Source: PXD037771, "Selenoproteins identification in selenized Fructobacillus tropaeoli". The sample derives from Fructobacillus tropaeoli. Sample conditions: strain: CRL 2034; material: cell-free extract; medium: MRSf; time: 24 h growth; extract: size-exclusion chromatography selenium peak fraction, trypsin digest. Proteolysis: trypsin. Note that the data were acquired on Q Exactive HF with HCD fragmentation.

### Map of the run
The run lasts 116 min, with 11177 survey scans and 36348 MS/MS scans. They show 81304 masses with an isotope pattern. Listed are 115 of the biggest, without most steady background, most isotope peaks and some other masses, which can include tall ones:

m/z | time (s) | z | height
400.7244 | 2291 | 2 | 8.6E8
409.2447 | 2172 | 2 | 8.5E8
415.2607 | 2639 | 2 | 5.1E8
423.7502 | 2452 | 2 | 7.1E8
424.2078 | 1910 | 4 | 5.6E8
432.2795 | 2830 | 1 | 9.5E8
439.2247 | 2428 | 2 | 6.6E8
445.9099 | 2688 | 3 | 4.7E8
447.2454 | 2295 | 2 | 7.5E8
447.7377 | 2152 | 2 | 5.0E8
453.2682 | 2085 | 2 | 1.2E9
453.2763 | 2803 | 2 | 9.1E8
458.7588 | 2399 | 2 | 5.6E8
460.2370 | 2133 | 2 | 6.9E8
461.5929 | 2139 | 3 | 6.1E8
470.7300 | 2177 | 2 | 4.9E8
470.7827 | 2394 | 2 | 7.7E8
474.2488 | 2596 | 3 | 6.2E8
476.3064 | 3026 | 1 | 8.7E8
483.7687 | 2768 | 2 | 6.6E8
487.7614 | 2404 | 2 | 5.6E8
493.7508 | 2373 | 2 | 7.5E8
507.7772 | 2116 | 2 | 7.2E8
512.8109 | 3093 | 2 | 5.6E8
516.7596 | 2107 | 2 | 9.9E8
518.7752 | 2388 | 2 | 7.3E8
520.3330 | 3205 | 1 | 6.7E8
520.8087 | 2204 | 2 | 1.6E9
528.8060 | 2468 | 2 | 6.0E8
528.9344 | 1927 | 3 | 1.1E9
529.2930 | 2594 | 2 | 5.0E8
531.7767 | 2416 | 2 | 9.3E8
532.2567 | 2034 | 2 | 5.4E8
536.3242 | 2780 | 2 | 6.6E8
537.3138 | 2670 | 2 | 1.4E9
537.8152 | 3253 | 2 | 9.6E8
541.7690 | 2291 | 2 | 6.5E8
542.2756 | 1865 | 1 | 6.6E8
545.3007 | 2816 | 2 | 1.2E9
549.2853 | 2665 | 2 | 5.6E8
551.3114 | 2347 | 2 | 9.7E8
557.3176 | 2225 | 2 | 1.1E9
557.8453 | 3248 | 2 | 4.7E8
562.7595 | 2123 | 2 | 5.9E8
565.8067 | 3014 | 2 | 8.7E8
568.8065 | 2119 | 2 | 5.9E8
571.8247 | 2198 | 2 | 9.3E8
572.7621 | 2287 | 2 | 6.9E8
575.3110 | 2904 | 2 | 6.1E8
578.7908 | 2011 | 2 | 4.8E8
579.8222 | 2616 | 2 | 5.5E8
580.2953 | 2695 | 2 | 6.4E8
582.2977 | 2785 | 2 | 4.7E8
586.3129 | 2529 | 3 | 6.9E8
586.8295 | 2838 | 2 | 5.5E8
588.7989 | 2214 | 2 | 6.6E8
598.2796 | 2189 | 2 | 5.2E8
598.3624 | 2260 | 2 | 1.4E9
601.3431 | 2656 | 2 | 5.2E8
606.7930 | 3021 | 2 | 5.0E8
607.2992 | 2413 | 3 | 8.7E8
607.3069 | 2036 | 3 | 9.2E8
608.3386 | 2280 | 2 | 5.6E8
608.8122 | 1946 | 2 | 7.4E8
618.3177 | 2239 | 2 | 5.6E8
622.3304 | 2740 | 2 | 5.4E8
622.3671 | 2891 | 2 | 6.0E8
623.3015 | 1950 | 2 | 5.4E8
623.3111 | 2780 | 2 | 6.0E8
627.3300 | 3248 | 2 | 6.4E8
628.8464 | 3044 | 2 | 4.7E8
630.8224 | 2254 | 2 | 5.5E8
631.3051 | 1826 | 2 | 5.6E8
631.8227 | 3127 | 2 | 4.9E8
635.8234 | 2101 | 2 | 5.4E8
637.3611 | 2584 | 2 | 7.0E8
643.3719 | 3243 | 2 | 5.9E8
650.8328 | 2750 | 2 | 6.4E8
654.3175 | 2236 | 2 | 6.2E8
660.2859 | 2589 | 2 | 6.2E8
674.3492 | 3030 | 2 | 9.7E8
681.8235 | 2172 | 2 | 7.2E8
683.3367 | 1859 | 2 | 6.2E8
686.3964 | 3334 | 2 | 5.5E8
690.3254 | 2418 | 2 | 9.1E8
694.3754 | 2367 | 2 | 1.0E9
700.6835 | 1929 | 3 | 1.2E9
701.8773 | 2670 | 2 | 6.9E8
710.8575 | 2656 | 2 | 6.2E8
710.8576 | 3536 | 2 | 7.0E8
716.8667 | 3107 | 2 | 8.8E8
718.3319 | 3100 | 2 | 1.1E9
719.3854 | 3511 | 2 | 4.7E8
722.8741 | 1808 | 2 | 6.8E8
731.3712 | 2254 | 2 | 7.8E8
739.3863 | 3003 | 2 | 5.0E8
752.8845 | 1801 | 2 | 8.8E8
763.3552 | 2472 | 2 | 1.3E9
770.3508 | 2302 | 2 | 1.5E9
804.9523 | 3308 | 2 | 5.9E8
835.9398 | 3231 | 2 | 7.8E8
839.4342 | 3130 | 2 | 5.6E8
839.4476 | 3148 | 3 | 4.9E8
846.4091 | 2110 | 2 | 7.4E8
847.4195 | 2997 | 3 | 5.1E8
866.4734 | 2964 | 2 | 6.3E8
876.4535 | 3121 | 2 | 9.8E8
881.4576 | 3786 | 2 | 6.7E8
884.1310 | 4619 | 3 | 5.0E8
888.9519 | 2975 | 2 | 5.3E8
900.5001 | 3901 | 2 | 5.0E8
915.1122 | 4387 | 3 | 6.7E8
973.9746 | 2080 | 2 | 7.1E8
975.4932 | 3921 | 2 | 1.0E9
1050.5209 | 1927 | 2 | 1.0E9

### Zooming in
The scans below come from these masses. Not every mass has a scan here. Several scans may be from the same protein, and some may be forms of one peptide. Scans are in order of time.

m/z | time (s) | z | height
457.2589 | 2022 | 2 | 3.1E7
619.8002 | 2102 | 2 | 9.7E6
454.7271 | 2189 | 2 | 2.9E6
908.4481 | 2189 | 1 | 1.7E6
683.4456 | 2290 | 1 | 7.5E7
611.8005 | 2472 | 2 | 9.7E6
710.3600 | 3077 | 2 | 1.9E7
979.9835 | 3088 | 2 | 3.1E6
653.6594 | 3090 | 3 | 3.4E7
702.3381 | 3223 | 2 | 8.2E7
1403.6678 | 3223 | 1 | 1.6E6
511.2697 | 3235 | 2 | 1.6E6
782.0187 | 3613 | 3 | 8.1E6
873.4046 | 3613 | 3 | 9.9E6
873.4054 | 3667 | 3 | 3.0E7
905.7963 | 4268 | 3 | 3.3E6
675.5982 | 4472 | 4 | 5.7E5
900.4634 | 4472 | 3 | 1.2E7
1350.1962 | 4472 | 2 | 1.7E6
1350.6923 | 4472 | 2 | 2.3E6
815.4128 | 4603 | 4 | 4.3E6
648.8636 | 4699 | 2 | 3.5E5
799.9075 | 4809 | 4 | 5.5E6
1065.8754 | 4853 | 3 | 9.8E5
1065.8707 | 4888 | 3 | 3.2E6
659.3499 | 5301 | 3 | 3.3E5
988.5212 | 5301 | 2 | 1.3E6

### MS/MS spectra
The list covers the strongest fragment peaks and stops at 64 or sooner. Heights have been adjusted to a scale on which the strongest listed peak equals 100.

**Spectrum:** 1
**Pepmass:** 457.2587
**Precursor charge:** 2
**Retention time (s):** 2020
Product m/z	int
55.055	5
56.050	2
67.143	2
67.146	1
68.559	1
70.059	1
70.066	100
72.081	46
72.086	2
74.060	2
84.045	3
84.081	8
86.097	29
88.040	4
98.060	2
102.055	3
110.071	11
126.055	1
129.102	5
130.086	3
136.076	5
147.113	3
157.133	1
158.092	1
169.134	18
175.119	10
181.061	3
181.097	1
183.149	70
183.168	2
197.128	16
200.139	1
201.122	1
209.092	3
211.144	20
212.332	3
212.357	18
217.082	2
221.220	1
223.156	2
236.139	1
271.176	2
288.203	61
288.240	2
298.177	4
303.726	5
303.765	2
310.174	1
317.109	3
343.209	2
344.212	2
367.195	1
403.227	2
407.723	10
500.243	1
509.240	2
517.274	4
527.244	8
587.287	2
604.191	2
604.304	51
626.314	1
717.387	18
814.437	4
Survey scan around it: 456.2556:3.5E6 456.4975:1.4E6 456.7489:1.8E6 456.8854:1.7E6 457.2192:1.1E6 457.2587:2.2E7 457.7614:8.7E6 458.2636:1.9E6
Assigned peaks: {"y1 +R": 175.119, "y2 +L": 288.203, "y3 +D": 403.227, "y4 +N": 517.274, "y5 +S": 604.304, "y6 +I": 717.387, "y7 +P": 814.437, "y7++": 407.723, "b2 +VP": 197.128, "b6": 626.314, "y1-NH3": 158.092, "y2-NH3": 271.176, "y4-NH3": 500.243, "a2": 169.134, "internal PI-CO": 183.149, "internal IS": 201.122, "internal PI": 211.144, "internal PIS": 298.177, "internal SND": 317.109, "internal PISND": 527.244, "P immonium": 70.066, "V immonium": 72.081, "L/I immonium": 86.097, "D immonium": 88.040}
Proposed peptide: VPISNDLR
Probability correct: 99%
From: ribonucleoside-diphosphate reductase (nrdF, A0A3F3HC31)

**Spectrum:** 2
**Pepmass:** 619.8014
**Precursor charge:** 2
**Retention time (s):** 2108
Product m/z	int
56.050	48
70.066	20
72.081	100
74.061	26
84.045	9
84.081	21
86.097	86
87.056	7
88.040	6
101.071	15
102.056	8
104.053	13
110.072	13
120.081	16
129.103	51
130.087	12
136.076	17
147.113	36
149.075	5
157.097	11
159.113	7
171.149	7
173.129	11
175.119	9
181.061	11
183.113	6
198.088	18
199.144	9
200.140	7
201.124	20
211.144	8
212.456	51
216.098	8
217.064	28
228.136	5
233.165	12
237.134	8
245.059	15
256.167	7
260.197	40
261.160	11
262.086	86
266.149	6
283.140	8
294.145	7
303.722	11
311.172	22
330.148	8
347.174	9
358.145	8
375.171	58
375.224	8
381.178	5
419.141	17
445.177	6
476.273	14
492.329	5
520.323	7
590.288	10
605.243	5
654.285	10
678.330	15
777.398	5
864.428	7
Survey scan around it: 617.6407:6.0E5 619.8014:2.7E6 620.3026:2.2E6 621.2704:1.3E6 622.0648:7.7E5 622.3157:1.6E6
Assigned peaks: {"y1 +K": 147.113, "y2 +I": 260.197, "y3 +D": 375.224, "y4 +T": 476.273, "y6 +SD": 678.330, "y7 +V": 777.398, "y8 +S": 864.428, "b2 +M(ox)N": 262.086, "b3 +I": 375.171, "y1-H2O": 129.103, "y1-NH3": 130.087, "b2-CH4SO": 198.088, "b2-NH3": 245.059, "b3-CH4SO": 311.172, "b3-NH3": 358.145, "b4-NH3": 445.177, "a3": 347.174, "internal IS-CO": 173.129, "internal IS-H2O": 183.113, "internal NI-CO": 200.140, "internal IS": 201.124, "internal NI": 228.136, "internal SDTD": 419.141, "V immonium": 72.081, "T immonium": 74.061, "K-NH3 immonium": 84.081, "L/I immonium": 86.097, "N immonium": 87.056, "D immonium": 88.040, "M immonium": 104.053}
Proposed peptide: M(ox)NISVSDTDIK
Probability correct: 99%
From: Integral membrane protein (FTRO_0060850, A0A3F3H2E7)

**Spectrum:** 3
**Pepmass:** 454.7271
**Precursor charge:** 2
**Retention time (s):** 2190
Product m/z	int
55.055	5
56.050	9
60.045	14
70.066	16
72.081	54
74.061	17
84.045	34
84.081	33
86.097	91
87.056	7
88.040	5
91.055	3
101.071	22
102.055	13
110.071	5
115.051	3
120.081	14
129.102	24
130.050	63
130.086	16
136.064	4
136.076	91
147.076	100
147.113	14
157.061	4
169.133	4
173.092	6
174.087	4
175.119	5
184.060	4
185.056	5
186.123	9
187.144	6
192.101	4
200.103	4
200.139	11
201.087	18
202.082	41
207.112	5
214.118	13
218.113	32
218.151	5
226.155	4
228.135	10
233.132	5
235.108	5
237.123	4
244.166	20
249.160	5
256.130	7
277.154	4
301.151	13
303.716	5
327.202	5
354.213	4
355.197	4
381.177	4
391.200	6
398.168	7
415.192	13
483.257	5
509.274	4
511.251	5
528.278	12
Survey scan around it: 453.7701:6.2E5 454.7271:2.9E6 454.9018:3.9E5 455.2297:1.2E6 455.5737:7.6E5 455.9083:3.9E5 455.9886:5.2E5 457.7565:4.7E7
Assigned peaks: {"y1 +Q": 147.076, "y2 +A": 218.113, "y3 +Y": 381.177, "b2 +SN": 202.082, "b3 +V": 301.151, "b4 +N": 415.192, "b5 +I": 528.278, "y1-NH3": 130.050, "y2-H2O": 200.103, "y2-NH3": 201.087, "b2-NH3": 185.056, "b4-NH3": 398.168, "b5-NH3": 511.251, "a1": 60.045, "a2": 174.087, "internal NV-CO": 186.123, "internal NI-CO": 200.139, "internal YA-CO": 207.112, "internal NV": 214.118, "internal NI": 228.135, "internal YA": 235.108, "internal IY-CO": 249.160, "internal IY": 277.154, "internal VNI": 327.202, "internal NIY": 391.200, "V immonium": 72.081, "Q-NH3 immonium": 84.045, "L/I immonium": 86.097, "N immonium": 87.056, "Q immonium": 101.071, "Y immonium": 136.076}
Proposed peptide: SNVNIYAQ
Probability correct: 99%
From: Large ribosomal subunit protein uL18 (rplR, A0A3F3H3Q3)

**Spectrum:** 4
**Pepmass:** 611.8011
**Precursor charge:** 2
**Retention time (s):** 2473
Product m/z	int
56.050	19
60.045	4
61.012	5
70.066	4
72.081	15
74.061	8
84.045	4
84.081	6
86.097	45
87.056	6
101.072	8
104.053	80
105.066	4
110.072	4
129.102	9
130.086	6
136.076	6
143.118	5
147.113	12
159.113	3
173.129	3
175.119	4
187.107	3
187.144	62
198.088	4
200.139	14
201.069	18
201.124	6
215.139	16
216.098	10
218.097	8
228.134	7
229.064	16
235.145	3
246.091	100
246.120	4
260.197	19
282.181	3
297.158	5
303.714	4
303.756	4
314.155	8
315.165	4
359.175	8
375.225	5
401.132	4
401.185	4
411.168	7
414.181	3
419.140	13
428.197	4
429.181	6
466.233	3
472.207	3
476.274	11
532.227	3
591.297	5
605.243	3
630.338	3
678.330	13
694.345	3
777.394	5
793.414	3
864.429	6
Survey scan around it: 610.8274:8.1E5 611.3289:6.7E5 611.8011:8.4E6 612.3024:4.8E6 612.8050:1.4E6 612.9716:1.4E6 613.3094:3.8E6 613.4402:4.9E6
Relative to scan 2, the neutral mass is about 16.00 Da lighter. Shared peaks include scan 2's y1, y2, y3, y4, y6, y7 and y8. Moved by the same mass: scan 2's b2 to 246.091, b3 to 359.175.
Assigned peaks: {"y1 +K": 147.113, "y2 +I": 260.197, "y3 +D": 375.225, "y4 +T": 476.274, "y5 +D": 591.297, "y6 +S": 678.330, "y7 +V": 777.394, "y8 +S": 864.429, "b2 +MN": 246.091, "b3 +I": 359.175, "y1-H2O": 129.102, "y1-NH3": 130.086, "b2-NH3": 229.064, "b4-H2O": 428.197, "b4-NH3": 429.181, "a2": 218.097, "internal SV-CO": 159.113, "internal IS-CO": 173.129, "internal SV": 187.107, "internal NI-CO": 200.139, "internal IS": 201.124, "internal NI": 228.134, "internal NIS-H2O": 297.158, "internal NIS": 315.165, "internal SDTD": 419.140, "S immonium": 60.045, "V immonium": 72.081, "T immonium": 74.061, "K-NH3 immonium": 84.081, "L/I immonium": 86.097, "N immonium": 87.056, "M immonium": 104.053}
Proposed peptide: MNISVSDTDIK
Probability correct: 99%
From: Integral membrane protein (FTRO_0060850, A0A3F3H2E7)

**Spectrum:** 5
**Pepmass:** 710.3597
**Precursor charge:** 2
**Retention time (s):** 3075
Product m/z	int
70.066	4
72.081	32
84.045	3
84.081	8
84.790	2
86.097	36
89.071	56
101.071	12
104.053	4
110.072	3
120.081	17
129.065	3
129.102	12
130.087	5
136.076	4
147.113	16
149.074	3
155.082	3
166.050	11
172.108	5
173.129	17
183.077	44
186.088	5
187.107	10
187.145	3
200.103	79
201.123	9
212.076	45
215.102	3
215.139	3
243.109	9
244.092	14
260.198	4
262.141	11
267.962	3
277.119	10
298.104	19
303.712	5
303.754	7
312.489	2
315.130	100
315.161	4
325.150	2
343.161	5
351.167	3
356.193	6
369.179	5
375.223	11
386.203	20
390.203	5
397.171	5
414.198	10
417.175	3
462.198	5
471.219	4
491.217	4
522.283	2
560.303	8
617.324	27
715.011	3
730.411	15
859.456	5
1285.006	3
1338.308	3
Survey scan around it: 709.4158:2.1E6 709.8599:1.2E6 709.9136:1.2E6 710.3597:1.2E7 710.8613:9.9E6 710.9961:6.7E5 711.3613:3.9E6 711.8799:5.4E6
Assigned peaks: {"y1 +K": 147.113, "y2 +D": 262.141, "y3 +L": 375.223, "y5 +GQ": 560.303, "y6 +G": 617.324, "y7 +L": 730.411, "y8 +E": 859.456, "b2 +AQ": 200.103, "b3 +D": 315.130, "b4 +V": 414.198, "y1-H2O": 129.102, "y1-NH3": 130.087, "b2-NH3": 183.077, "b3-NH3": 298.104, "b4-NH3": 397.171, "a2": 172.108, "a4": 386.203, "internal GQ": 186.088, "internal DV-CO": 187.107, "internal DV": 215.102, "internal GGQ": 243.109, "internal QD": 244.092, "internal FE": 277.119, "internal QDV": 343.161, "internal LGGQ": 356.193, "internal FEL": 390.203, "internal DVFE": 491.217, "V immonium": 72.081, "E-H2O immonium": 84.045, "K-NH3 immonium": 84.081, "L/I immonium": 86.097, "Q immonium": 101.071, "F immonium": 120.081}
Proposed peptide: AQDVFELGGQLDK
Probability correct: 99%
From: Integral membrane protein (FTRO_0060850, A0A3F3H2E7)

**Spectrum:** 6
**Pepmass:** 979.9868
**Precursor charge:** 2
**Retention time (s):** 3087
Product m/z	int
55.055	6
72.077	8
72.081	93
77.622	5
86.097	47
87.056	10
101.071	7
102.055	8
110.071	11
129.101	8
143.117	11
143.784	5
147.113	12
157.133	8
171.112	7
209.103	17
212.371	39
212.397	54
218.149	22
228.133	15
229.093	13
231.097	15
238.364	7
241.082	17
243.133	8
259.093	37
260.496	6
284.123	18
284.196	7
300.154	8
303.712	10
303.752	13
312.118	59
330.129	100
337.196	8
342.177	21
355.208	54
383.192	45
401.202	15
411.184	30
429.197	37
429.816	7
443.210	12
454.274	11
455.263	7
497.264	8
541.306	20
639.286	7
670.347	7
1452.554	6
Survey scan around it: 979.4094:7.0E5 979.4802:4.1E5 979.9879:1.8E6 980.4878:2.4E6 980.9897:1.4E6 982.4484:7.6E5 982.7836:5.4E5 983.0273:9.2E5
Assigned peaks: {"y1 +K": 147.113, "y2 +A": 218.149, "y3 +H": 355.208, "y4 +V": 454.274, "y5 +S": 541.306, "y6 +E": 670.347, "b2 +EE": 259.093, "b3 +A": 330.129, "b4 +V": 429.197, "y1-H2O": 129.101, "y3-H2O": 337.196, "b2-H2O": 241.082, "b3-H2O": 312.118, "b4-H2O": 411.184, "b6-NH3": 639.286, "a1": 102.055, "a2": 231.097, "a4": 401.202, "internal AV-CO": 143.117, "internal AV": 171.112, "internal HA": 209.103, "internal LN": 228.133, "internal NN": 229.093, "internal AVL": 284.196, "internal EAV": 300.154, "internal LNN": 342.177, "internal LNNI": 455.263, "V immonium": 72.081, "L/I immonium": 86.097, "N immonium": 87.056, "Q immonium": 101.071, "H immonium": 110.071}
Proposed peptide: EEAVLNNIQFMESVHAK
Probability correct: 99%
From: ribonucleoside-diphosphate reductase (nrdF, A0A3F3HC31)

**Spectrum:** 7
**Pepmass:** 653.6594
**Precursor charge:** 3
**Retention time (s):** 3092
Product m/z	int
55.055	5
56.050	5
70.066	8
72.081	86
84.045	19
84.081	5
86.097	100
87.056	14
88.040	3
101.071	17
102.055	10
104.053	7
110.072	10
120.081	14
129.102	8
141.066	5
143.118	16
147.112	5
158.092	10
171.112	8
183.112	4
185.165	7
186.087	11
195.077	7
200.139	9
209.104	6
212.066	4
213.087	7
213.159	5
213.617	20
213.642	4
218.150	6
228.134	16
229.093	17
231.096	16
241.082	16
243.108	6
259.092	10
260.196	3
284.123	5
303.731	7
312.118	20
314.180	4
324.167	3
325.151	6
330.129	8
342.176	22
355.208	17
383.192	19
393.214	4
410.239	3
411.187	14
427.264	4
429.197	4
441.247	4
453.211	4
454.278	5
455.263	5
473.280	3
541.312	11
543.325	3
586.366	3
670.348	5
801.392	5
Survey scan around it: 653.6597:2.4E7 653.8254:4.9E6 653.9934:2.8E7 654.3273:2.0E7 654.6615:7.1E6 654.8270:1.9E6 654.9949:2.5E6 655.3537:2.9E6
Same neutral mass as scan 6, at another charge and at about the same time. The peaks in common include scan 6's b3, b4, y1, y2, y3, y4, y5 and y6.
Assigned peaks: {"y1 +K": 147.112, "y2 +A": 218.150, "y3 +H": 355.208, "y4 +V": 454.278, "y5 +S": 541.312, "y6 +E": 670.348, "y7 +M": 801.392, "b2 +EE": 259.092, "b3 +A": 330.129, "b4 +V": 429.197, "y1-H2O": 129.102, "y2-H2O": 200.139, "b2-H2O": 241.082, "b3-H2O": 312.118, "b4-H2O": 411.187, "a1": 102.055, "a2": 231.096, "internal AV-CO": 143.118, "internal AV": 171.112, "internal VL-CO": 185.165, "internal HA": 209.104, "internal VL": 213.159, "internal LN": 228.134, "internal NN": 229.093, "internal SVH": 324.167, "internal LNN": 342.176, "internal VLNN": 441.247, "internal ESVH": 453.211, "internal LNNI": 455.263, "V immonium": 72.081, "E-H2O immonium": 84.045, "K-NH3 immonium": 84.081, "L/I immonium": 86.097, "N immonium": 87.056, "Q immonium": 101.071, "M immonium": 104.053, "H immonium": 110.072, "F immonium": 120.081}
Proposed peptide: EEAVLNNIQFMESVHAK
Probability correct: 99%
From: ribonucleoside-diphosphate reductase (nrdF, A0A3F3HC31)

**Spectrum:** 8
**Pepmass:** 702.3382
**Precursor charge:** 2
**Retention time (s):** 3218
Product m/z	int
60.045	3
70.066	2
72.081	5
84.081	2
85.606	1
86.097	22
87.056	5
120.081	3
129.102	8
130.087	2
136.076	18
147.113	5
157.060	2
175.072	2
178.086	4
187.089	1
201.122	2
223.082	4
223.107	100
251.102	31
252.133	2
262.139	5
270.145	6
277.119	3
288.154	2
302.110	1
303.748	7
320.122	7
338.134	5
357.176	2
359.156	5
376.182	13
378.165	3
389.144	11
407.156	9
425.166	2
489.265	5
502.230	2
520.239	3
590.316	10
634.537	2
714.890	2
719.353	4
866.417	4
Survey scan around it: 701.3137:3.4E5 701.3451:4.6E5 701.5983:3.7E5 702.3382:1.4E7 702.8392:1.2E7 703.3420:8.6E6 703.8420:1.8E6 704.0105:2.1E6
Assigned peaks: {"y1 +K": 147.113, "y2 +D": 262.139, "y3 +N": 376.182, "y4 +L": 489.265, "y5 +T": 590.316, "y6 +E": 719.353, "y7 +F": 866.417, "b2 +SY": 251.102, "b3 +S": 338.134, "b4 +S": 425.166, "y1-H2O": 129.102, "y1-NH3": 130.087, "y3-NH3": 359.156, "b3-H2O": 320.122, "b4-H2O": 407.156, "b5-H2O": 520.239, "a1": 60.045, "a2": 223.107, "internal SS-H2O": 157.060, "internal SS": 175.072, "internal SI": 201.122, "internal SSI-H2O": 270.145, "internal FE": 277.119, "internal SSI": 288.154, "internal FET": 378.165, "K-NH3 immonium": 84.081, "L/I immonium": 86.097, "N immonium": 87.056, "F immonium": 120.081, "Y immonium": 136.076}
Proposed peptide: SYSSIFETLNDK
Probability correct: 99%
From: ribonucleoside-diphosphate reductase (nrdF, A0A3F3HC31)

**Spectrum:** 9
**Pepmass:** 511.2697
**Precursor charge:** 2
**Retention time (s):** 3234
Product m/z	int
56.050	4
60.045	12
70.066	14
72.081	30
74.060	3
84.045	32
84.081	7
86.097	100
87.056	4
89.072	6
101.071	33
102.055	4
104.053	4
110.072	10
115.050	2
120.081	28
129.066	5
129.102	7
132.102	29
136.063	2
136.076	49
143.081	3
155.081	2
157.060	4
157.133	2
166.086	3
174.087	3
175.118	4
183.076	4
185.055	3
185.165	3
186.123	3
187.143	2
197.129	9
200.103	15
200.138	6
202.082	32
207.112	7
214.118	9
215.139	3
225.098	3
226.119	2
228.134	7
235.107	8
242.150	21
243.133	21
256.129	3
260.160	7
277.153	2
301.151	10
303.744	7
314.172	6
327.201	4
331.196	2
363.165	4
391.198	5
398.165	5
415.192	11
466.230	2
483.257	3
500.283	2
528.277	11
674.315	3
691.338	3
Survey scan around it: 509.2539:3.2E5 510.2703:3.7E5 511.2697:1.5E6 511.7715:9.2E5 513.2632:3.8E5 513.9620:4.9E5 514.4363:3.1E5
Against scan 3, the neutral mass is about 113.09 Da heavier. Recurring here: that scan's b2, b3, b4 and b5. Shifted by that mass: scan 3's y1 to 260.160 (y2 here), y2 to 331.196 (y3 here).
Assigned peaks: {"y1 +L": 132.102, "y2 +Q": 260.160, "y3 +A": 331.196, "b2 +SN": 202.082, "b3 +V": 301.151, "b4 +N": 415.192, "b5 +I": 528.277, "b6 +Y": 691.338, "y2-H2O": 242.150, "y2-NH3": 243.133, "y3-NH3": 314.172, "b2-NH3": 185.055, "b4-NH3": 398.165, "b6-NH3": 674.315, "a1": 60.045, "a2": 174.087, "a5": 500.283, "internal NV-CO": 186.123, "internal AQ": 200.103, "internal NI-CO": 200.138, "internal YA-CO": 207.112, "internal NV": 214.118, "internal NI": 228.134, "internal YA": 235.107, "internal IY": 277.153, "internal VNI": 327.201, "internal YAQ": 363.165, "internal NIY": 391.198, "V immonium": 72.081, "Q-NH3 immonium": 84.045, "L/I immonium": 86.097, "N immonium": 87.056, "Q immonium": 101.071, "Y immonium": 136.076}
Proposed peptide: SNVNIYAQL
Probability correct: 99%
From: Large ribosomal subunit protein uL18 (rplR, A0A3F3H3Q3)

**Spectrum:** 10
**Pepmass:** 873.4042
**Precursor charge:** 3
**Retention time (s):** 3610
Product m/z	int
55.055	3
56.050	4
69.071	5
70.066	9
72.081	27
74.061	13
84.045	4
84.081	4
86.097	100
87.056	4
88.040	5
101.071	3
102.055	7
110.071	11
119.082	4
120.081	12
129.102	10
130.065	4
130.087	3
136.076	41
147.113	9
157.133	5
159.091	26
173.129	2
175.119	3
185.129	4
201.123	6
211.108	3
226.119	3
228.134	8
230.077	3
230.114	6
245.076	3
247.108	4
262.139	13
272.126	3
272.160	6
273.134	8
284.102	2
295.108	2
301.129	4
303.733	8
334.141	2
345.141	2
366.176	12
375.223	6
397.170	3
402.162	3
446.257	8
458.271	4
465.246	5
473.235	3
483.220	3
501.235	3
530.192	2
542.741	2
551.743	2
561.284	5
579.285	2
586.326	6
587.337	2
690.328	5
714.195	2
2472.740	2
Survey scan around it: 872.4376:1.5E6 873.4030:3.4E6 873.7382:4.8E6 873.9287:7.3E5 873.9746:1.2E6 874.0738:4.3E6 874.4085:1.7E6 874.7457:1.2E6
Assigned peaks: {"y1 +K": 147.113, "y1++": 74.061, "y2 +D": 262.139, "y3 +L": 375.223, "y4 +A": 446.257, "y5 +D": 561.284, "y6 +E": 690.328, "b3 +VEH": 366.176, "b4 +V": 465.246, "b5 +N": 579.285, "b10++": 551.743, "y1-H2O": 129.102, "y1-NH3": 130.087, "b2-H2O": 211.108, "b10-H2O++": 542.741, "a2": 201.123, "internal AI-CO": 157.133, "internal AI": 185.129, "internal IN": 228.134, "internal NN(deam)": 230.077, "internal ED": 245.076, "internal NW-CO": 273.134, "internal NW": 301.129, "V immonium": 72.081, "E-H2O immonium": 84.045, "K-NH3 immonium": 84.081, "L/I immonium": 86.097, "N immonium": 87.056, "D immonium": 88.040, "E immonium": 102.055, "H immonium": 110.071, "Y immonium": 136.076, "W immonium": 159.091}
Proposed peptide: VEHVNN(deam)GSYTAINWNDIEDALDK
Probability correct: 85%
From: ribonucleoside-diphosphate reductase (nrdF, A0A3F3HC31)

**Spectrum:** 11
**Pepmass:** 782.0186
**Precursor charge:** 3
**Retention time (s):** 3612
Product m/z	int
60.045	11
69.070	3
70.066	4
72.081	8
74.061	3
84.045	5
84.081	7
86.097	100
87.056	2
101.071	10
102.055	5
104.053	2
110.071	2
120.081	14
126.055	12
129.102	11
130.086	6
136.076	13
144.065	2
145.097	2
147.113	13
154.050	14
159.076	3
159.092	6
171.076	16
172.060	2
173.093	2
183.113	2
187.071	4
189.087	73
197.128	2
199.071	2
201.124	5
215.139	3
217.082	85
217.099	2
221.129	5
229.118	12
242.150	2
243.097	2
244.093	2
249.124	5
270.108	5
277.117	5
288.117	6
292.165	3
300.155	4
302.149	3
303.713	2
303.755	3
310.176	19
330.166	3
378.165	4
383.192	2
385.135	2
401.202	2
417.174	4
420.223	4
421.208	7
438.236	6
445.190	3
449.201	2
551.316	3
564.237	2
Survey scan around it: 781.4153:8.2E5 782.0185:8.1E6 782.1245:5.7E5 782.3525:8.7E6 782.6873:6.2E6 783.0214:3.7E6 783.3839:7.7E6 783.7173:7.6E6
Assigned peaks: {"y1 +K": 147.113, "y1++": 74.061, "y2 +Y": 310.176, "y3 +Q": 438.236, "y4 +L": 551.316, "b2 +SE": 217.082, "b3 +I": 330.166, "b4 +D": 445.190, "y1-H2O": 129.102, "y1-NH3": 130.086, "y2-H2O": 292.165, "y3-H2O": 420.223, "y3-NH3": 421.208, "b2-H2O": 199.071, "a1": 60.045, "a2": 189.087, "internal AT-CO": 145.097, "internal DA-CO": 159.076, "internal AT": 173.093, "internal DA": 187.071, "internal ID-CO": 201.124, "internal TF-CO": 221.129, "internal ID": 229.118, "internal LQ": 242.150, "internal TF": 249.124, "internal DAT-H2O": 270.108, "internal FE": 277.117, "internal DAT": 288.117, "internal IDA": 300.155, "internal TFE": 378.165, "internal IDAT": 401.202, "internal ATFE": 449.201, "E-H2O immonium": 84.045, "K-NH3 immonium": 84.081, "L/I immonium": 86.097, "Q immonium": 101.071, "E immonium": 102.055, "H immonium": 110.071, "F immonium": 120.081, "Y immonium": 136.076, "W immonium": 159.092}
Proposed peptide: SEIDATFEWADHDEFLQYK
Probability correct: 90%
From: ribonucleoside-diphosphate reductase (nrdF, A0A3F3HC31)

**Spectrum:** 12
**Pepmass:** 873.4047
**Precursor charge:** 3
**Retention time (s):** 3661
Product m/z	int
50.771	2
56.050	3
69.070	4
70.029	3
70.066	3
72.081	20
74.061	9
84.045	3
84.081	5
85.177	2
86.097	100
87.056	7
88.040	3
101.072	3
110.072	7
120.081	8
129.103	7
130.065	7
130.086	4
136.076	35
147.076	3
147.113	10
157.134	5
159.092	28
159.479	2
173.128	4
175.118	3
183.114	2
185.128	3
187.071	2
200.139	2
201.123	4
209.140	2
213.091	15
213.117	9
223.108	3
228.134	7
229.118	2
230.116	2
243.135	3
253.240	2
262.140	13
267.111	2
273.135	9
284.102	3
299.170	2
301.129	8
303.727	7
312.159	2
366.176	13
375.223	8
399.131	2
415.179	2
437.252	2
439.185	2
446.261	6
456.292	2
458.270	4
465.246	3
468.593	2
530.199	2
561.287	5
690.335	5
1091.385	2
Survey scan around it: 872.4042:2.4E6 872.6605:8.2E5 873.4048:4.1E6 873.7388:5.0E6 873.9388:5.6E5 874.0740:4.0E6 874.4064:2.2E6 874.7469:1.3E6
Same precursor as scan 10. Recurring here: that scan's b4, y1, y1++, y2, y3, y4, y5 and y6.
Assigned peaks: {"y1 +K": 147.113, "y1++": 74.061, "y2 +D": 262.140, "y3 +L": 375.223, "y4 +A": 446.261, "y5 +D": 561.287, "y6 +E": 690.335, "b2 +VE": 229.118, "b3 +H": 366.176, "b4 +V": 465.246, "y1-H2O": 129.103, "y1-NH3": 130.086, "a2": 201.123, "a4": 437.252, "internal AI-CO": 157.134, "internal AI": 185.128, "internal DA": 187.071, "internal IN-CO": 200.139, "internal IN": 228.134, "internal IE": 243.135, "internal EH": 267.111, "internal NW-CO": 273.135, "internal AIN": 299.170, "internal NW": 301.129, "internal NWND": 530.199, "V immonium": 72.081, "E-H2O immonium": 84.045, "K-NH3 immonium": 84.081, "L/I immonium": 86.097, "N immonium": 87.056, "D immonium": 88.040, "H immonium": 110.072, "Y immonium": 136.076, "W immonium": 159.092}
Proposed peptide: VEHVNN(deam)GSYTAINWNDIEDALDK
Probability correct: 55%
Other contenders: VEHVNNGSYTAIN(deam)WNDIEDALDK, 10%; VEHVN(deam)NGSYTAINWNDIEDALDK, 10%; VEHVNNGSYTAINWN(deam)DIEDALDK, 10%
From: ribonucleoside-diphosphate reductase (nrdF, A0A3F3HC31)

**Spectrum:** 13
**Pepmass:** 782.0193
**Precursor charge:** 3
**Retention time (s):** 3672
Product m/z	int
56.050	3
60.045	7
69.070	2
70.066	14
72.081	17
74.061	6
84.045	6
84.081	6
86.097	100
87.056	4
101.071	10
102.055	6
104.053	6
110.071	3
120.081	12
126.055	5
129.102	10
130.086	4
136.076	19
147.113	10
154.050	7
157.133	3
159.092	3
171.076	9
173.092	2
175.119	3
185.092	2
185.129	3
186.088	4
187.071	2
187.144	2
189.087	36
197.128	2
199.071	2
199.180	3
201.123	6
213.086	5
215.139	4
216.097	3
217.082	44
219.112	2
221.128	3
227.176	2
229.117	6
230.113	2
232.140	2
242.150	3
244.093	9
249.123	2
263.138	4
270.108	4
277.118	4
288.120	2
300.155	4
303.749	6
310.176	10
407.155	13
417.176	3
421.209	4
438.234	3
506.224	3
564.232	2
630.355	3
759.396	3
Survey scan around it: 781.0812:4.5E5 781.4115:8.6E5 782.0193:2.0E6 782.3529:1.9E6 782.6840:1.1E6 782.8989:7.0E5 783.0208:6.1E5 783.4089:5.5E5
The same precursor as scan 11. The peaks in common include scan 11's b2, y1, y1++, y2 and y3.
Assigned peaks: {"y1 +K": 147.113, "y1++": 74.061, "y2 +Y": 310.176, "y3 +Q": 438.234, "b2 +SE": 217.082, "y1-H2O": 129.102, "y1-NH3": 130.086, "y3-NH3": 421.209, "b2-H2O": 199.071, "a1": 60.045, "a2": 189.087, "internal AT": 173.092, "internal DA": 187.071, "internal ID-CO": 201.123, "internal TF-CO": 221.128, "internal ID": 229.117, "internal LQ": 242.150, "internal TF": 249.123, "internal DAT-H2O": 270.108, "internal FE": 277.118, "internal DAT": 288.120, "internal IDA": 300.155, "E-H2O immonium": 84.045, "K-NH3 immonium": 84.081, "L/I immonium": 86.097, "Q immonium": 101.071, "E immonium": 102.055, "H immonium": 110.071, "F immonium": 120.081, "Y immonium": 136.076, "W immonium": 159.092}
Proposed peptide: SEIDATFEWADHDEFLQYK
Probability correct: 60%
From: ribonucleoside-diphosphate reductase (nrdF, A0A3F3HC31), if the peptide is right

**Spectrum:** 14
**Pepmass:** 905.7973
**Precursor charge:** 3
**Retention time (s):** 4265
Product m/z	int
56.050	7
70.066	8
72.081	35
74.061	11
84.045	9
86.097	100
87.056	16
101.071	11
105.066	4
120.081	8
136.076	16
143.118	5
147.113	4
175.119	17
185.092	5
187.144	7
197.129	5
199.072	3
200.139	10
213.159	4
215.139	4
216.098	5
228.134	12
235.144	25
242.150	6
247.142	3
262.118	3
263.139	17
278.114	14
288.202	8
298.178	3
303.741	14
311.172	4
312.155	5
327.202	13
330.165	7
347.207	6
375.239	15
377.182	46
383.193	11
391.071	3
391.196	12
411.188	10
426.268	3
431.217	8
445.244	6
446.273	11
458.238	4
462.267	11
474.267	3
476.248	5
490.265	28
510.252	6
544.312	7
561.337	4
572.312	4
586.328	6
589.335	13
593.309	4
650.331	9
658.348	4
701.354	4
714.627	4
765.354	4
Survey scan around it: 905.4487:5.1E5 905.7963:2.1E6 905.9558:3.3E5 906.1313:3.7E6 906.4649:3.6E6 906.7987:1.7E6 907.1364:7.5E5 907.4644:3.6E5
Assigned peaks: {"y1 +R": 175.119, "y2 +L": 288.202, "y3 +S": 375.239, "y4 +A": 446.273, "y5 +M(ox)": 593.309, "y6 +G": 650.331, "y7 +D": 765.354, "b2 +VY": 263.139, "b3 +N": 377.182, "b4 +L": 490.265, "b5 +V": 589.335, "y6-CH4SO": 586.328, "y7-CH4SO": 701.354, "b5-NH3": 572.312, "a2": 235.144, "a5": 561.337, "internal LT-CO": 187.144, "internal LT-H2O": 197.129, "internal NL-CO": 200.139, "internal LV": 213.159, "internal LT": 215.139, "internal QS": 216.098, "internal NL": 228.134, "internal LQ": 242.150, "internal VF": 247.142, "internal FGG": 262.118, "internal YN": 278.114, "internal TLD-H2O": 312.155, "internal NLV": 327.202, "internal TLD": 330.165, "internal YNL": 391.196, "internal TTLD": 431.217, "V immonium": 72.081, "T immonium": 74.061, "Q-NH3 immonium": 84.045, "L/I immonium": 86.097, "N immonium": 87.056, "Q immonium": 101.071, "F immonium": 120.081, "Y immonium": 136.076}
Proposed peptide: VYNLVFGGLTTLDTLQSQDGM(ox)ASLR
Probability correct: 90%
From: ribonucleoside-diphosphate reductase (nrdF, A0A3F3HC31)

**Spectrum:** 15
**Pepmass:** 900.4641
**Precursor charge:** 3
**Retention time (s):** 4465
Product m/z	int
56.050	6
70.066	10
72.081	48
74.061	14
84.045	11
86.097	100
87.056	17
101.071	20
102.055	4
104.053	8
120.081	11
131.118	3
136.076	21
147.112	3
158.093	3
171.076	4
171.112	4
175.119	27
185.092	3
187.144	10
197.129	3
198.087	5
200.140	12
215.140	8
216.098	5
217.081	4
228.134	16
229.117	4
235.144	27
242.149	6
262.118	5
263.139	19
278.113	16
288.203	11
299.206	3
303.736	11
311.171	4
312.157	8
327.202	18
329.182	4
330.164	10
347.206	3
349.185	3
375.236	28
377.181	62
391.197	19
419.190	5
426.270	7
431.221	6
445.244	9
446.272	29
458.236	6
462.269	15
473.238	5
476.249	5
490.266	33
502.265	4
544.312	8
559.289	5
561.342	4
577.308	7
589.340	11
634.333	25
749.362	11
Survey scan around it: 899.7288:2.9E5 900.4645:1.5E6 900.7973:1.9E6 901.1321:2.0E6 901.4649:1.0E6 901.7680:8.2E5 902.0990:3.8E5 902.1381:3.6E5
Against scan 14, the neutral mass is about 16.00 Da lighter. The peaks in common include scan 14's b2, b3, b4, b5, y1, y2, y3 and y4. Shifted by that mass: scan 14's y5 to 577.308, y6 to 634.333, y7 to 749.362.
Assigned peaks: {"y1 +R": 175.119, "y2 +L": 288.203, "y3 +S": 375.236, "y4 +A": 446.272, "y5 +M": 577.308, "y6 +G": 634.333, "y7 +D": 749.362, "b2 +VY": 263.139, "b3 +N": 377.181, "b4 +L": 490.266, "b5 +V": 589.340, "y1-NH3": 158.093, "b4-NH3": 473.238, "a2": 235.144, "a3": 349.185, "a4": 462.269, "a5": 561.342, "internal GL": 171.112, "internal LT-CO": 187.144, "internal LT-H2O": 197.129, "internal QS-H2O": 198.087, "internal NL-CO": 200.140, "internal LT": 215.140, "internal QS": 216.098, "internal DT": 217.081, "internal NL": 228.134, "internal LD": 229.117, "internal LQ": 242.149, "internal FGG": 262.118, "internal YN": 278.113, "internal LQS-H2O": 311.171, "internal TLD-H2O": 312.157, "internal NLV": 327.202, "internal LQS": 329.182, "internal TLD": 330.164, "internal YNL": 391.197, "V immonium": 72.081, "T immonium": 74.061, "Q-NH3 immonium": 84.045, "L/I immonium": 86.097, "N immonium": 87.056, "Q immonium": 101.071, "M immonium": 104.053, "F immonium": 120.081, "Y immonium": 136.076}
Proposed peptide: VYNLVFGGLTTLDTLQSQDGMASLR
Probability correct: 90%
From: ribonucleoside-diphosphate reductase (nrdF, A0A3F3HC31)

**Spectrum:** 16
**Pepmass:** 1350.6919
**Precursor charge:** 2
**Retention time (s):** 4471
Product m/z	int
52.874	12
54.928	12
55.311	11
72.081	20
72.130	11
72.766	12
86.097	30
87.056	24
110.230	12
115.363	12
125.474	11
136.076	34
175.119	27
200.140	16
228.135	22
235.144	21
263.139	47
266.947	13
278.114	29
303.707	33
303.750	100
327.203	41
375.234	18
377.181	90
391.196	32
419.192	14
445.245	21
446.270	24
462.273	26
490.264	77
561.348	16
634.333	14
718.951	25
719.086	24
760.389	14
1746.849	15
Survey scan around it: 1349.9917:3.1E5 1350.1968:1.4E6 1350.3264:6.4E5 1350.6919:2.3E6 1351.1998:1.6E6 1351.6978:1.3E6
Assigned peaks: {"y1 +R": 175.119, "y3 +SL": 375.234, "y4 +A": 446.270, "y6 +GM": 634.333, "b2 +VY": 263.139, "b3 +N": 377.181, "b4 +L": 490.264, "a2": 235.144, "a4": 462.273, "internal NL-CO": 200.140, "internal NL": 228.135, "internal YN": 278.114, "internal NLV": 327.203, "internal YNL": 391.196, "V immonium": 72.081, "L/I immonium": 86.097, "N immonium": 87.056, "Y immonium": 136.076}
Proposed peptide: VYNLVFGGLTTLDTLQSQDGMASLR picked at isotope +1
Probability correct: 90%
From: ribonucleoside-diphosphate reductase (nrdF, A0A3F3HC31)

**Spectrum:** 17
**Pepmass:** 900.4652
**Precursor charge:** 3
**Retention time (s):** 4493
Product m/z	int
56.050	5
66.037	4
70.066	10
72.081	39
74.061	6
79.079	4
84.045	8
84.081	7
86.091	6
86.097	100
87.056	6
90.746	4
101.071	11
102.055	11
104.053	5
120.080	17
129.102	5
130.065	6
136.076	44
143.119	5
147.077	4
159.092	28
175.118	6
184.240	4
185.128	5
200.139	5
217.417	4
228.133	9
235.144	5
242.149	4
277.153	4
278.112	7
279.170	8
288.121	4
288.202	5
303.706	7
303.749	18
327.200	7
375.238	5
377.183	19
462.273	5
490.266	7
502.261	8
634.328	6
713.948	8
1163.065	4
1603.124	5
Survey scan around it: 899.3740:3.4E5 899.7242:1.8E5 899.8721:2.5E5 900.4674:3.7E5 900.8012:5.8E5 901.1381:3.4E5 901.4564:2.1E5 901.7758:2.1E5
The same precursor as scan 15 and at about the same time. The peaks in common include that scan's b3, b4, y1, y2, y3 and y6.
Assigned peaks: {"y1 +R": 175.118, "y2 +L": 288.202, "y3 +S": 375.238, "y6 +GMA": 634.328, "b3 +VYN": 377.183, "b4 +L": 490.266, "a2": 235.144, "a4": 462.273, "internal NL-CO": 200.139, "internal NL": 228.133, "internal LQ": 242.149, "internal YN": 278.112, "internal NLV": 327.200, "V immonium": 72.081, "T immonium": 74.061, "Q-NH3 immonium": 84.045, "L/I immonium": 86.097, "N immonium": 87.056, "Q immonium": 101.071, "M immonium": 104.053, "F immonium": 120.080, "Y immonium": 136.076}
Proposed peptide: VYNLVFGGLTTLDTLQSQDGMASLR
Probability correct: 90%
From: ribonucleoside-diphosphate reductase (nrdF, A0A3F3HC31)

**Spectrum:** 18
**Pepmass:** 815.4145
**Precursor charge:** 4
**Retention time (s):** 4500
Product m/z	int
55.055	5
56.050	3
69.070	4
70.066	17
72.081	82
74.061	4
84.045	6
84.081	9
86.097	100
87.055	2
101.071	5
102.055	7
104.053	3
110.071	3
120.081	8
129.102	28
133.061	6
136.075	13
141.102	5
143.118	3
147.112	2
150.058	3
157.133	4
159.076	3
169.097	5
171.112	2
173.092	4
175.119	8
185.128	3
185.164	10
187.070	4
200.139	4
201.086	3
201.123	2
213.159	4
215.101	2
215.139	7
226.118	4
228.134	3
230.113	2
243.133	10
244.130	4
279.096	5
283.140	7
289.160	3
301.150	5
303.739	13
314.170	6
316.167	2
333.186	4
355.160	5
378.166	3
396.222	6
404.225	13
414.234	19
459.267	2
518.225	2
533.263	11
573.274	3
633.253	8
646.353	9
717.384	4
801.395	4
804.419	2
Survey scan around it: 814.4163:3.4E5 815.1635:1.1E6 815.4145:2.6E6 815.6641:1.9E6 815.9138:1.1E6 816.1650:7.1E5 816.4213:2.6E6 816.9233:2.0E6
Assigned peaks: {"y1 +R": 175.119, "y3 +SA": 333.186, "y4 +A": 404.225, "y5 +E": 533.263, "y6 +I": 646.353, "y7 +A": 717.384, "y8 +S": 804.419, "y15++": 801.395, "b3 +GDK": 301.150, "b4 +I": 414.234, "b11++": 573.274, "y3-NH3": 316.167, "b3-H2O": 283.140, "b4-H2O": 396.222, "internal PA-CO": 141.102, "internal AV-CO": 143.118, "internal AI-CO": 157.133, "internal SA": 159.076, "internal PA": 169.097, "internal AV": 171.112, "internal EA-CO": 173.092, "internal AI": 185.128, "internal VI-CO": 185.164, "internal GE": 187.070, "internal EA": 201.086, "internal VI": 213.159, "internal DV": 215.101, "internal IE-CO": 215.139, "internal PAG": 226.118, "internal AVG": 228.134, "internal TQ": 230.113, "internal IE": 243.133, "internal DK": 244.130, "internal YD": 279.096, "internal DVV": 314.170, "internal PAGE": 355.160, "internal YDV": 378.166, "internal PAGEY": 518.225, "internal PAGEYD": 633.253, "P immonium": 70.066, "V immonium": 72.081, "T immonium": 74.061, "E-H2O immonium": 84.045, "K-NH3 immonium": 84.081, "L/I immonium": 86.097, "Q immonium": 101.071, "E immonium": 102.055, "Y immonium": 136.075}
Proposed peptide: GDKIPAGEYDVVIEAVGRPETQESAIEASAR picked at isotope +1
Probability correct: 90%
From: Threonine dehydrogenase or Mannitol dehydrogenase (Mdh) (FTRO_0013510, A0A3F3GZ18)

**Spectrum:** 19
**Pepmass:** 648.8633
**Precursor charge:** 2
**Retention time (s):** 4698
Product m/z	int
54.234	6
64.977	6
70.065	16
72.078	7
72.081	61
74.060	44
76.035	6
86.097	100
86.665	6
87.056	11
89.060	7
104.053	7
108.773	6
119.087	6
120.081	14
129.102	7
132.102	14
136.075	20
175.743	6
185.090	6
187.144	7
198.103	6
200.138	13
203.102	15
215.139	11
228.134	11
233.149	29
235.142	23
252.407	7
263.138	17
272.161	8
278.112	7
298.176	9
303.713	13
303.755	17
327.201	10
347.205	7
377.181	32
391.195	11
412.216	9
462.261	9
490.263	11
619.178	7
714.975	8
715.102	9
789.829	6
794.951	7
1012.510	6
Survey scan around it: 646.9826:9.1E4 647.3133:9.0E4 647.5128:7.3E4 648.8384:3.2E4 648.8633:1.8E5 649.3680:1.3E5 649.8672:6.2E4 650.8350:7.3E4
Compared with scan 15, the neutral mass is about 1402.66 Da lighter. The peaks in common include scan 15's b2, b3 and b4.
Assigned peaks: {"y1 +L": 132.102, "y2 +T": 233.149, "b2 +VY": 263.138, "b3 +N": 377.181, "b4 +L": 490.263, "y2-H2O": 215.139, "a2": 235.142, "internal TT-H2O": 185.090, "internal NL-CO": 200.138, "internal TT": 203.102, "internal NL": 228.134, "internal GLT": 272.161, "internal YN": 278.112, "internal NLV": 327.201, "internal YNL": 391.195, "V immonium": 72.081, "T immonium": 74.060, "L/I immonium": 86.097, "N immonium": 87.056, "F immonium": 120.081, "Y immonium": 136.075}
Proposed peptide: VYNLVFGGLTTL
Probability correct: 75%
From: ribonucleoside-diphosphate reductase (nrdF, A0A3F3HC31), if the peptide is right

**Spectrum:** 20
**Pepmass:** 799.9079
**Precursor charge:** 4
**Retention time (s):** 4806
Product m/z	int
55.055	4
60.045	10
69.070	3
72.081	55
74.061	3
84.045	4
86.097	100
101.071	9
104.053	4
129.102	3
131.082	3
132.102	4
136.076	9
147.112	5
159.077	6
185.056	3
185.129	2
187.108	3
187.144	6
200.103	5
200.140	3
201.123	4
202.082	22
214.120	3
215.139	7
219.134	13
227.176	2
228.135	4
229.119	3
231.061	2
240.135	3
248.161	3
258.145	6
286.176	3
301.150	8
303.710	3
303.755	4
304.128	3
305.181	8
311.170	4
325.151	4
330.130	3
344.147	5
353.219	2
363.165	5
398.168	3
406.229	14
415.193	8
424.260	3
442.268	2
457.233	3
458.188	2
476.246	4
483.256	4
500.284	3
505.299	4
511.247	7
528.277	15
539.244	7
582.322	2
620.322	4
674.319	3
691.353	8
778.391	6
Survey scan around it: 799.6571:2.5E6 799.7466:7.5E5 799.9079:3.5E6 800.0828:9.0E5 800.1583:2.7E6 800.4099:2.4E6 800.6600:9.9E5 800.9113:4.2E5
Assigned peaks: {"y1 +K": 147.112, "y1++": 74.061, "y2 +T": 248.161, "y3 +G": 305.181, "y4 +T": 406.229, "y5 +V": 505.299, "y6 +D": 620.322, "y8 +SA": 778.391, "b2 +SN": 202.082, "b3 +V": 301.150, "b4 +N": 415.193, "b5 +I": 528.277, "y1-H2O": 129.102, "b2-NH3": 185.056, "b4-NH3": 398.168, "b5-NH3": 511.247, "b6-NH3": 674.319, "a1": 60.045, "a5": 500.284, "internal AS-CO": 131.082, "internal AS": 159.077, "internal LA": 185.129, "internal TL-CO": 187.144, "internal AQ": 200.103, "internal NI-CO": 200.140, "internal VT": 201.123, "internal NV": 214.120, "internal TL": 215.139, "internal LI": 227.176, "internal NI": 228.135, "internal ID": 229.119, "internal DD": 231.061, "internal GVT-H2O": 240.135, "internal GVT": 258.145, "internal TLA": 286.176, "internal DDV": 330.130, "internal IDD": 344.147, "internal YAQ": 363.165, "internal IYAQ": 476.246, "V immonium": 72.081, "Q-NH3 immonium": 84.045, "L/I immonium": 86.097, "Q immonium": 101.071, "Y immonium": 136.076}
Proposed peptide: SNVNIYAQLIDDVAGVTLASASSQSADVTGTK picked at isotope +1
Probability correct: 90%
From: Large ribosomal subunit protein uL18 (rplR, A0A3F3H3Q3)

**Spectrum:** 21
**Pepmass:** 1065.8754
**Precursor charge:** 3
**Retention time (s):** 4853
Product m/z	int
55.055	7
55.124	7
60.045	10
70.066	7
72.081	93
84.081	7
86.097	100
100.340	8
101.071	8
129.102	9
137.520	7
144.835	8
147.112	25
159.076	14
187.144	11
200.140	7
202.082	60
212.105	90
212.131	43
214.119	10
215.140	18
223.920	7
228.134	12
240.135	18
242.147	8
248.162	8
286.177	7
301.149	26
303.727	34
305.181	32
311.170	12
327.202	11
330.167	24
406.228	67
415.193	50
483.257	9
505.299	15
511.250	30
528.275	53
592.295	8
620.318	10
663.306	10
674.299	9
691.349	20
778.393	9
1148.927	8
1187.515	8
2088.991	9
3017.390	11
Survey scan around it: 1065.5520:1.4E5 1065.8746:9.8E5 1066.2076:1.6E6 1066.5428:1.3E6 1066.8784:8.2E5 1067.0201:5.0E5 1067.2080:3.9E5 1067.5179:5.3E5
Compared with scan 9, the neutral mass is about 2174.08 Da heavier. Recurring here: that scan's b2, b3, b4, b5 and b6.
Assigned peaks: {"y1 +K": 147.112, "y2 +T": 248.162, "y3 +G": 305.181, "y4 +T": 406.228, "y5 +V": 505.299, "y6 +D": 620.318, "y8 +SA": 778.393, "b2 +SN": 202.082, "b3 +V": 301.149, "b4 +N": 415.193, "b5 +I": 528.275, "b6 +Y": 691.349, "y1-H2O": 129.102, "b5-NH3": 511.250, "a1": 60.045, "internal AS": 159.076, "internal TL-CO": 187.144, "internal NI-CO": 200.140, "internal NV": 214.119, "internal TL": 215.140, "internal NI": 228.134, "internal TLA": 286.177, "internal VNI": 327.202, "V immonium": 72.081, "K-NH3 immonium": 84.081, "L/I immonium": 86.097, "Q immonium": 101.071}
Proposed peptide: SNVNIYAQLIDDVAGVTLASASSQSADVTGTK
Probability correct: 90%
From: Large ribosomal subunit protein uL18 (rplR, A0A3F3H3Q3)

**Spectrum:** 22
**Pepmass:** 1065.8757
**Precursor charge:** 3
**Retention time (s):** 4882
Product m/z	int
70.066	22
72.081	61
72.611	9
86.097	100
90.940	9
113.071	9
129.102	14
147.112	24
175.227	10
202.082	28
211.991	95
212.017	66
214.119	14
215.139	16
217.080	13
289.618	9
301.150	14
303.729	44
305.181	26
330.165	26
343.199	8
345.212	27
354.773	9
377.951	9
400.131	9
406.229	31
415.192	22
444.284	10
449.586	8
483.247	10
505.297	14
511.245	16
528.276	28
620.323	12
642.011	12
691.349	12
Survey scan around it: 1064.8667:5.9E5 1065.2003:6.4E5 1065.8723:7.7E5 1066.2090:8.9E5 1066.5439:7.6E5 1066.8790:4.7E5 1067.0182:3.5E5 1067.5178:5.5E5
The same precursor as scan 21 and at about the same time. Recurring here: that scan's b3, b4, b5, y1, y3, y4, y5 and y6.
Assigned peaks: {"y1 +K": 147.112, "y3 +GT": 305.181, "y4 +T": 406.229, "y5 +V": 505.297, "y6 +D": 620.323, "b2 +SN": 202.082, "b3 +V": 301.150, "b4 +N": 415.192, "b5 +I": 528.276, "y1-H2O": 129.102, "b5-NH3": 511.245, "internal NV": 214.119, "internal TL": 215.139, "internal LASA": 343.199, "V immonium": 72.081, "L/I immonium": 86.097}
Proposed peptide: SNVNIYAQLIDDVAGVTLASASSQSADVTGTK
Probability correct: 90%
From: Large ribosomal subunit protein uL18 (rplR, A0A3F3H3Q3)

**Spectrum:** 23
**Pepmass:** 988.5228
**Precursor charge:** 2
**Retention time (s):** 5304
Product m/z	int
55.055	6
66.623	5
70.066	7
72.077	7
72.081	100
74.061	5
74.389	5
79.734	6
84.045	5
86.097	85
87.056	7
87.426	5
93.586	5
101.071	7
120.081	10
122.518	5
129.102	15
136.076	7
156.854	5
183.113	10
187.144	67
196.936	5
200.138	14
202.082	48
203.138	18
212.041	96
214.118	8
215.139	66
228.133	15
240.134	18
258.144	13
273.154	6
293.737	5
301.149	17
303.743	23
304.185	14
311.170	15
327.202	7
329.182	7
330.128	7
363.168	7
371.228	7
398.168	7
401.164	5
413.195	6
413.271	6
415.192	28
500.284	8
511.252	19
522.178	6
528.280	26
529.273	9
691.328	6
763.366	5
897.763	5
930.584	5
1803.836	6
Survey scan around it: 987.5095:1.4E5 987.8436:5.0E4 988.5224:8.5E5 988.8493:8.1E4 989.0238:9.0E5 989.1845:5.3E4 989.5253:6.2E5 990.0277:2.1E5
Against scan 9, this peptide measures about 954.51 Da heavier. The peaks in common include that scan's b2, b3, b4 and b5.
Assigned peaks: {"y2 +LA": 203.138, "y3 +T": 304.185, "b2 +SN": 202.082, "b3 +V": 301.149, "b4 +N": 415.192, "b5 +I": 528.280, "b4-NH3": 398.168, "b5-NH3": 511.252, "a3": 273.154, "a5": 500.284, "internal TL-CO": 187.144, "internal NI-CO": 200.138, "internal NV": 214.118, "internal TL": 215.139, "internal NI": 228.133, "internal GVT-H2O": 240.134, "internal GVT": 258.144, "internal VNI": 327.202, "internal AGVT": 329.182, "internal DDV": 330.128, "internal GVTL": 371.228, "internal DDVA": 401.164, "V immonium": 72.081, "T immonium": 74.061, "Q-NH3 immonium": 84.045, "L/I immonium": 86.097, "N immonium": 87.056, "Q immonium": 101.071, "Y immonium": 136.076}
Proposed peptide: SNVNIYAQLIDDVAGVTLA
Probability correct: 90%
From: Large ribosomal subunit protein uL18 (rplR, A0A3F3H3Q3)

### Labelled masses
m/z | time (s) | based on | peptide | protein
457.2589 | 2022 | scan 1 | VPISNDLR | nrdF
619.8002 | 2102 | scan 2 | M(ox)NISVSDTDIK | Integral membrane protein (A0A3F3H2E7)
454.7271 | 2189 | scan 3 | SNVNIYAQ | rplR
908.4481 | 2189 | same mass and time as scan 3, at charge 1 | SNVNIYAQ | rplR
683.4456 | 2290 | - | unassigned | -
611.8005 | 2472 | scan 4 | MNISVSDTDIK | Integral membrane protein (A0A3F3H2E7)
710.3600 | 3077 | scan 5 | AQDVFELGGQLDK | Integral membrane protein (A0A3F3H2E7)
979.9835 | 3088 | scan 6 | EEAVLNNIQFMESVHAK | nrdF
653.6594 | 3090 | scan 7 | EEAVLNNIQFMESVHAK | nrdF
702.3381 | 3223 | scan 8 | SYSSIFETLNDK | nrdF
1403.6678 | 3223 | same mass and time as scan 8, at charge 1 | SYSSIFETLNDK | nrdF
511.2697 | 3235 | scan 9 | SNVNIYAQL | rplR
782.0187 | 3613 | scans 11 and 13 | SEIDATFEWADHDEFLQYK | nrdF
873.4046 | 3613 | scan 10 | VEHVNN(deam)GSYTAINWNDIEDALDK | nrdF
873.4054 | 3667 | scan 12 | VEHVNN(deam)GSYTAINWNDIEDALDK (uncertain) | nrdF
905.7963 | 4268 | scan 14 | VYNLVFGGLTTLDTLQSQDGM(ox)ASLR | nrdF
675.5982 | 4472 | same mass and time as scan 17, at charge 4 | VYNLVFGGLTTLDTLQSQDGMASLR | nrdF
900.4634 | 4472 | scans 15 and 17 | VYNLVFGGLTTLDTLQSQDGMASLR | nrdF
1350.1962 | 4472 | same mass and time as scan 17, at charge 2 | VYNLVFGGLTTLDTLQSQDGMASLR | nrdF
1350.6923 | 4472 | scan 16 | VYNLVFGGLTTLDTLQSQDGMASLR picked at isotope +1 | nrdF
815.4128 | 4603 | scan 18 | GDKIPAGEYDVVIEAVGRPETQESAIEASAR picked at isotope +1 | Threonine dehydrogenase or Mannitol dehydrogenase (Mdh) (A0A3F3GZ18)
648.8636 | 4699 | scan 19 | VYNLVFGGLTTL (uncertain) | nrdF, if the peptide is right
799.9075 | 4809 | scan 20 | SNVNIYAQLIDDVAGVTLASASSQSADVTGTK picked at isotope +1 | rplR
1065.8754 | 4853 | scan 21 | SNVNIYAQLIDDVAGVTLASASSQSADVTGTK | rplR
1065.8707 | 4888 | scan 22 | SNVNIYAQLIDDVAGVTLASASSQSADVTGTK | rplR
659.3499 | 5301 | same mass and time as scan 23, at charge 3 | SNVNIYAQLIDDVAGVTLA | rplR
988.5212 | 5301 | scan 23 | SNVNIYAQLIDDVAGVTLA | rplR

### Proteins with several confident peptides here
- Scans 1, 6, 7, 8, 10, 11, 12, 14, 15, 16 and 17: 6 peptides of ribonucleoside-diphosphate reductase (nrdF, A0A3F3HC31). These scans cover residues 2-24, 40-47, 60-84 and 92-139 of its 324 residues. Scans 13 and 19 may belong here too.
- Scans 2, 4 and 5: 2 peptides of Integral membrane protein (FTRO_0060850, A0A3F3H2E7). These scans cover residues 137-147 and 209-221 of its 381 residues.
- Scans 3, 9, 20, 21, 22 and 23: 4 peptides of Large ribosomal subunit protein uL18 (rplR, A0A3F3H3Q3). These scans cover residues 36-67 of its 117 residues.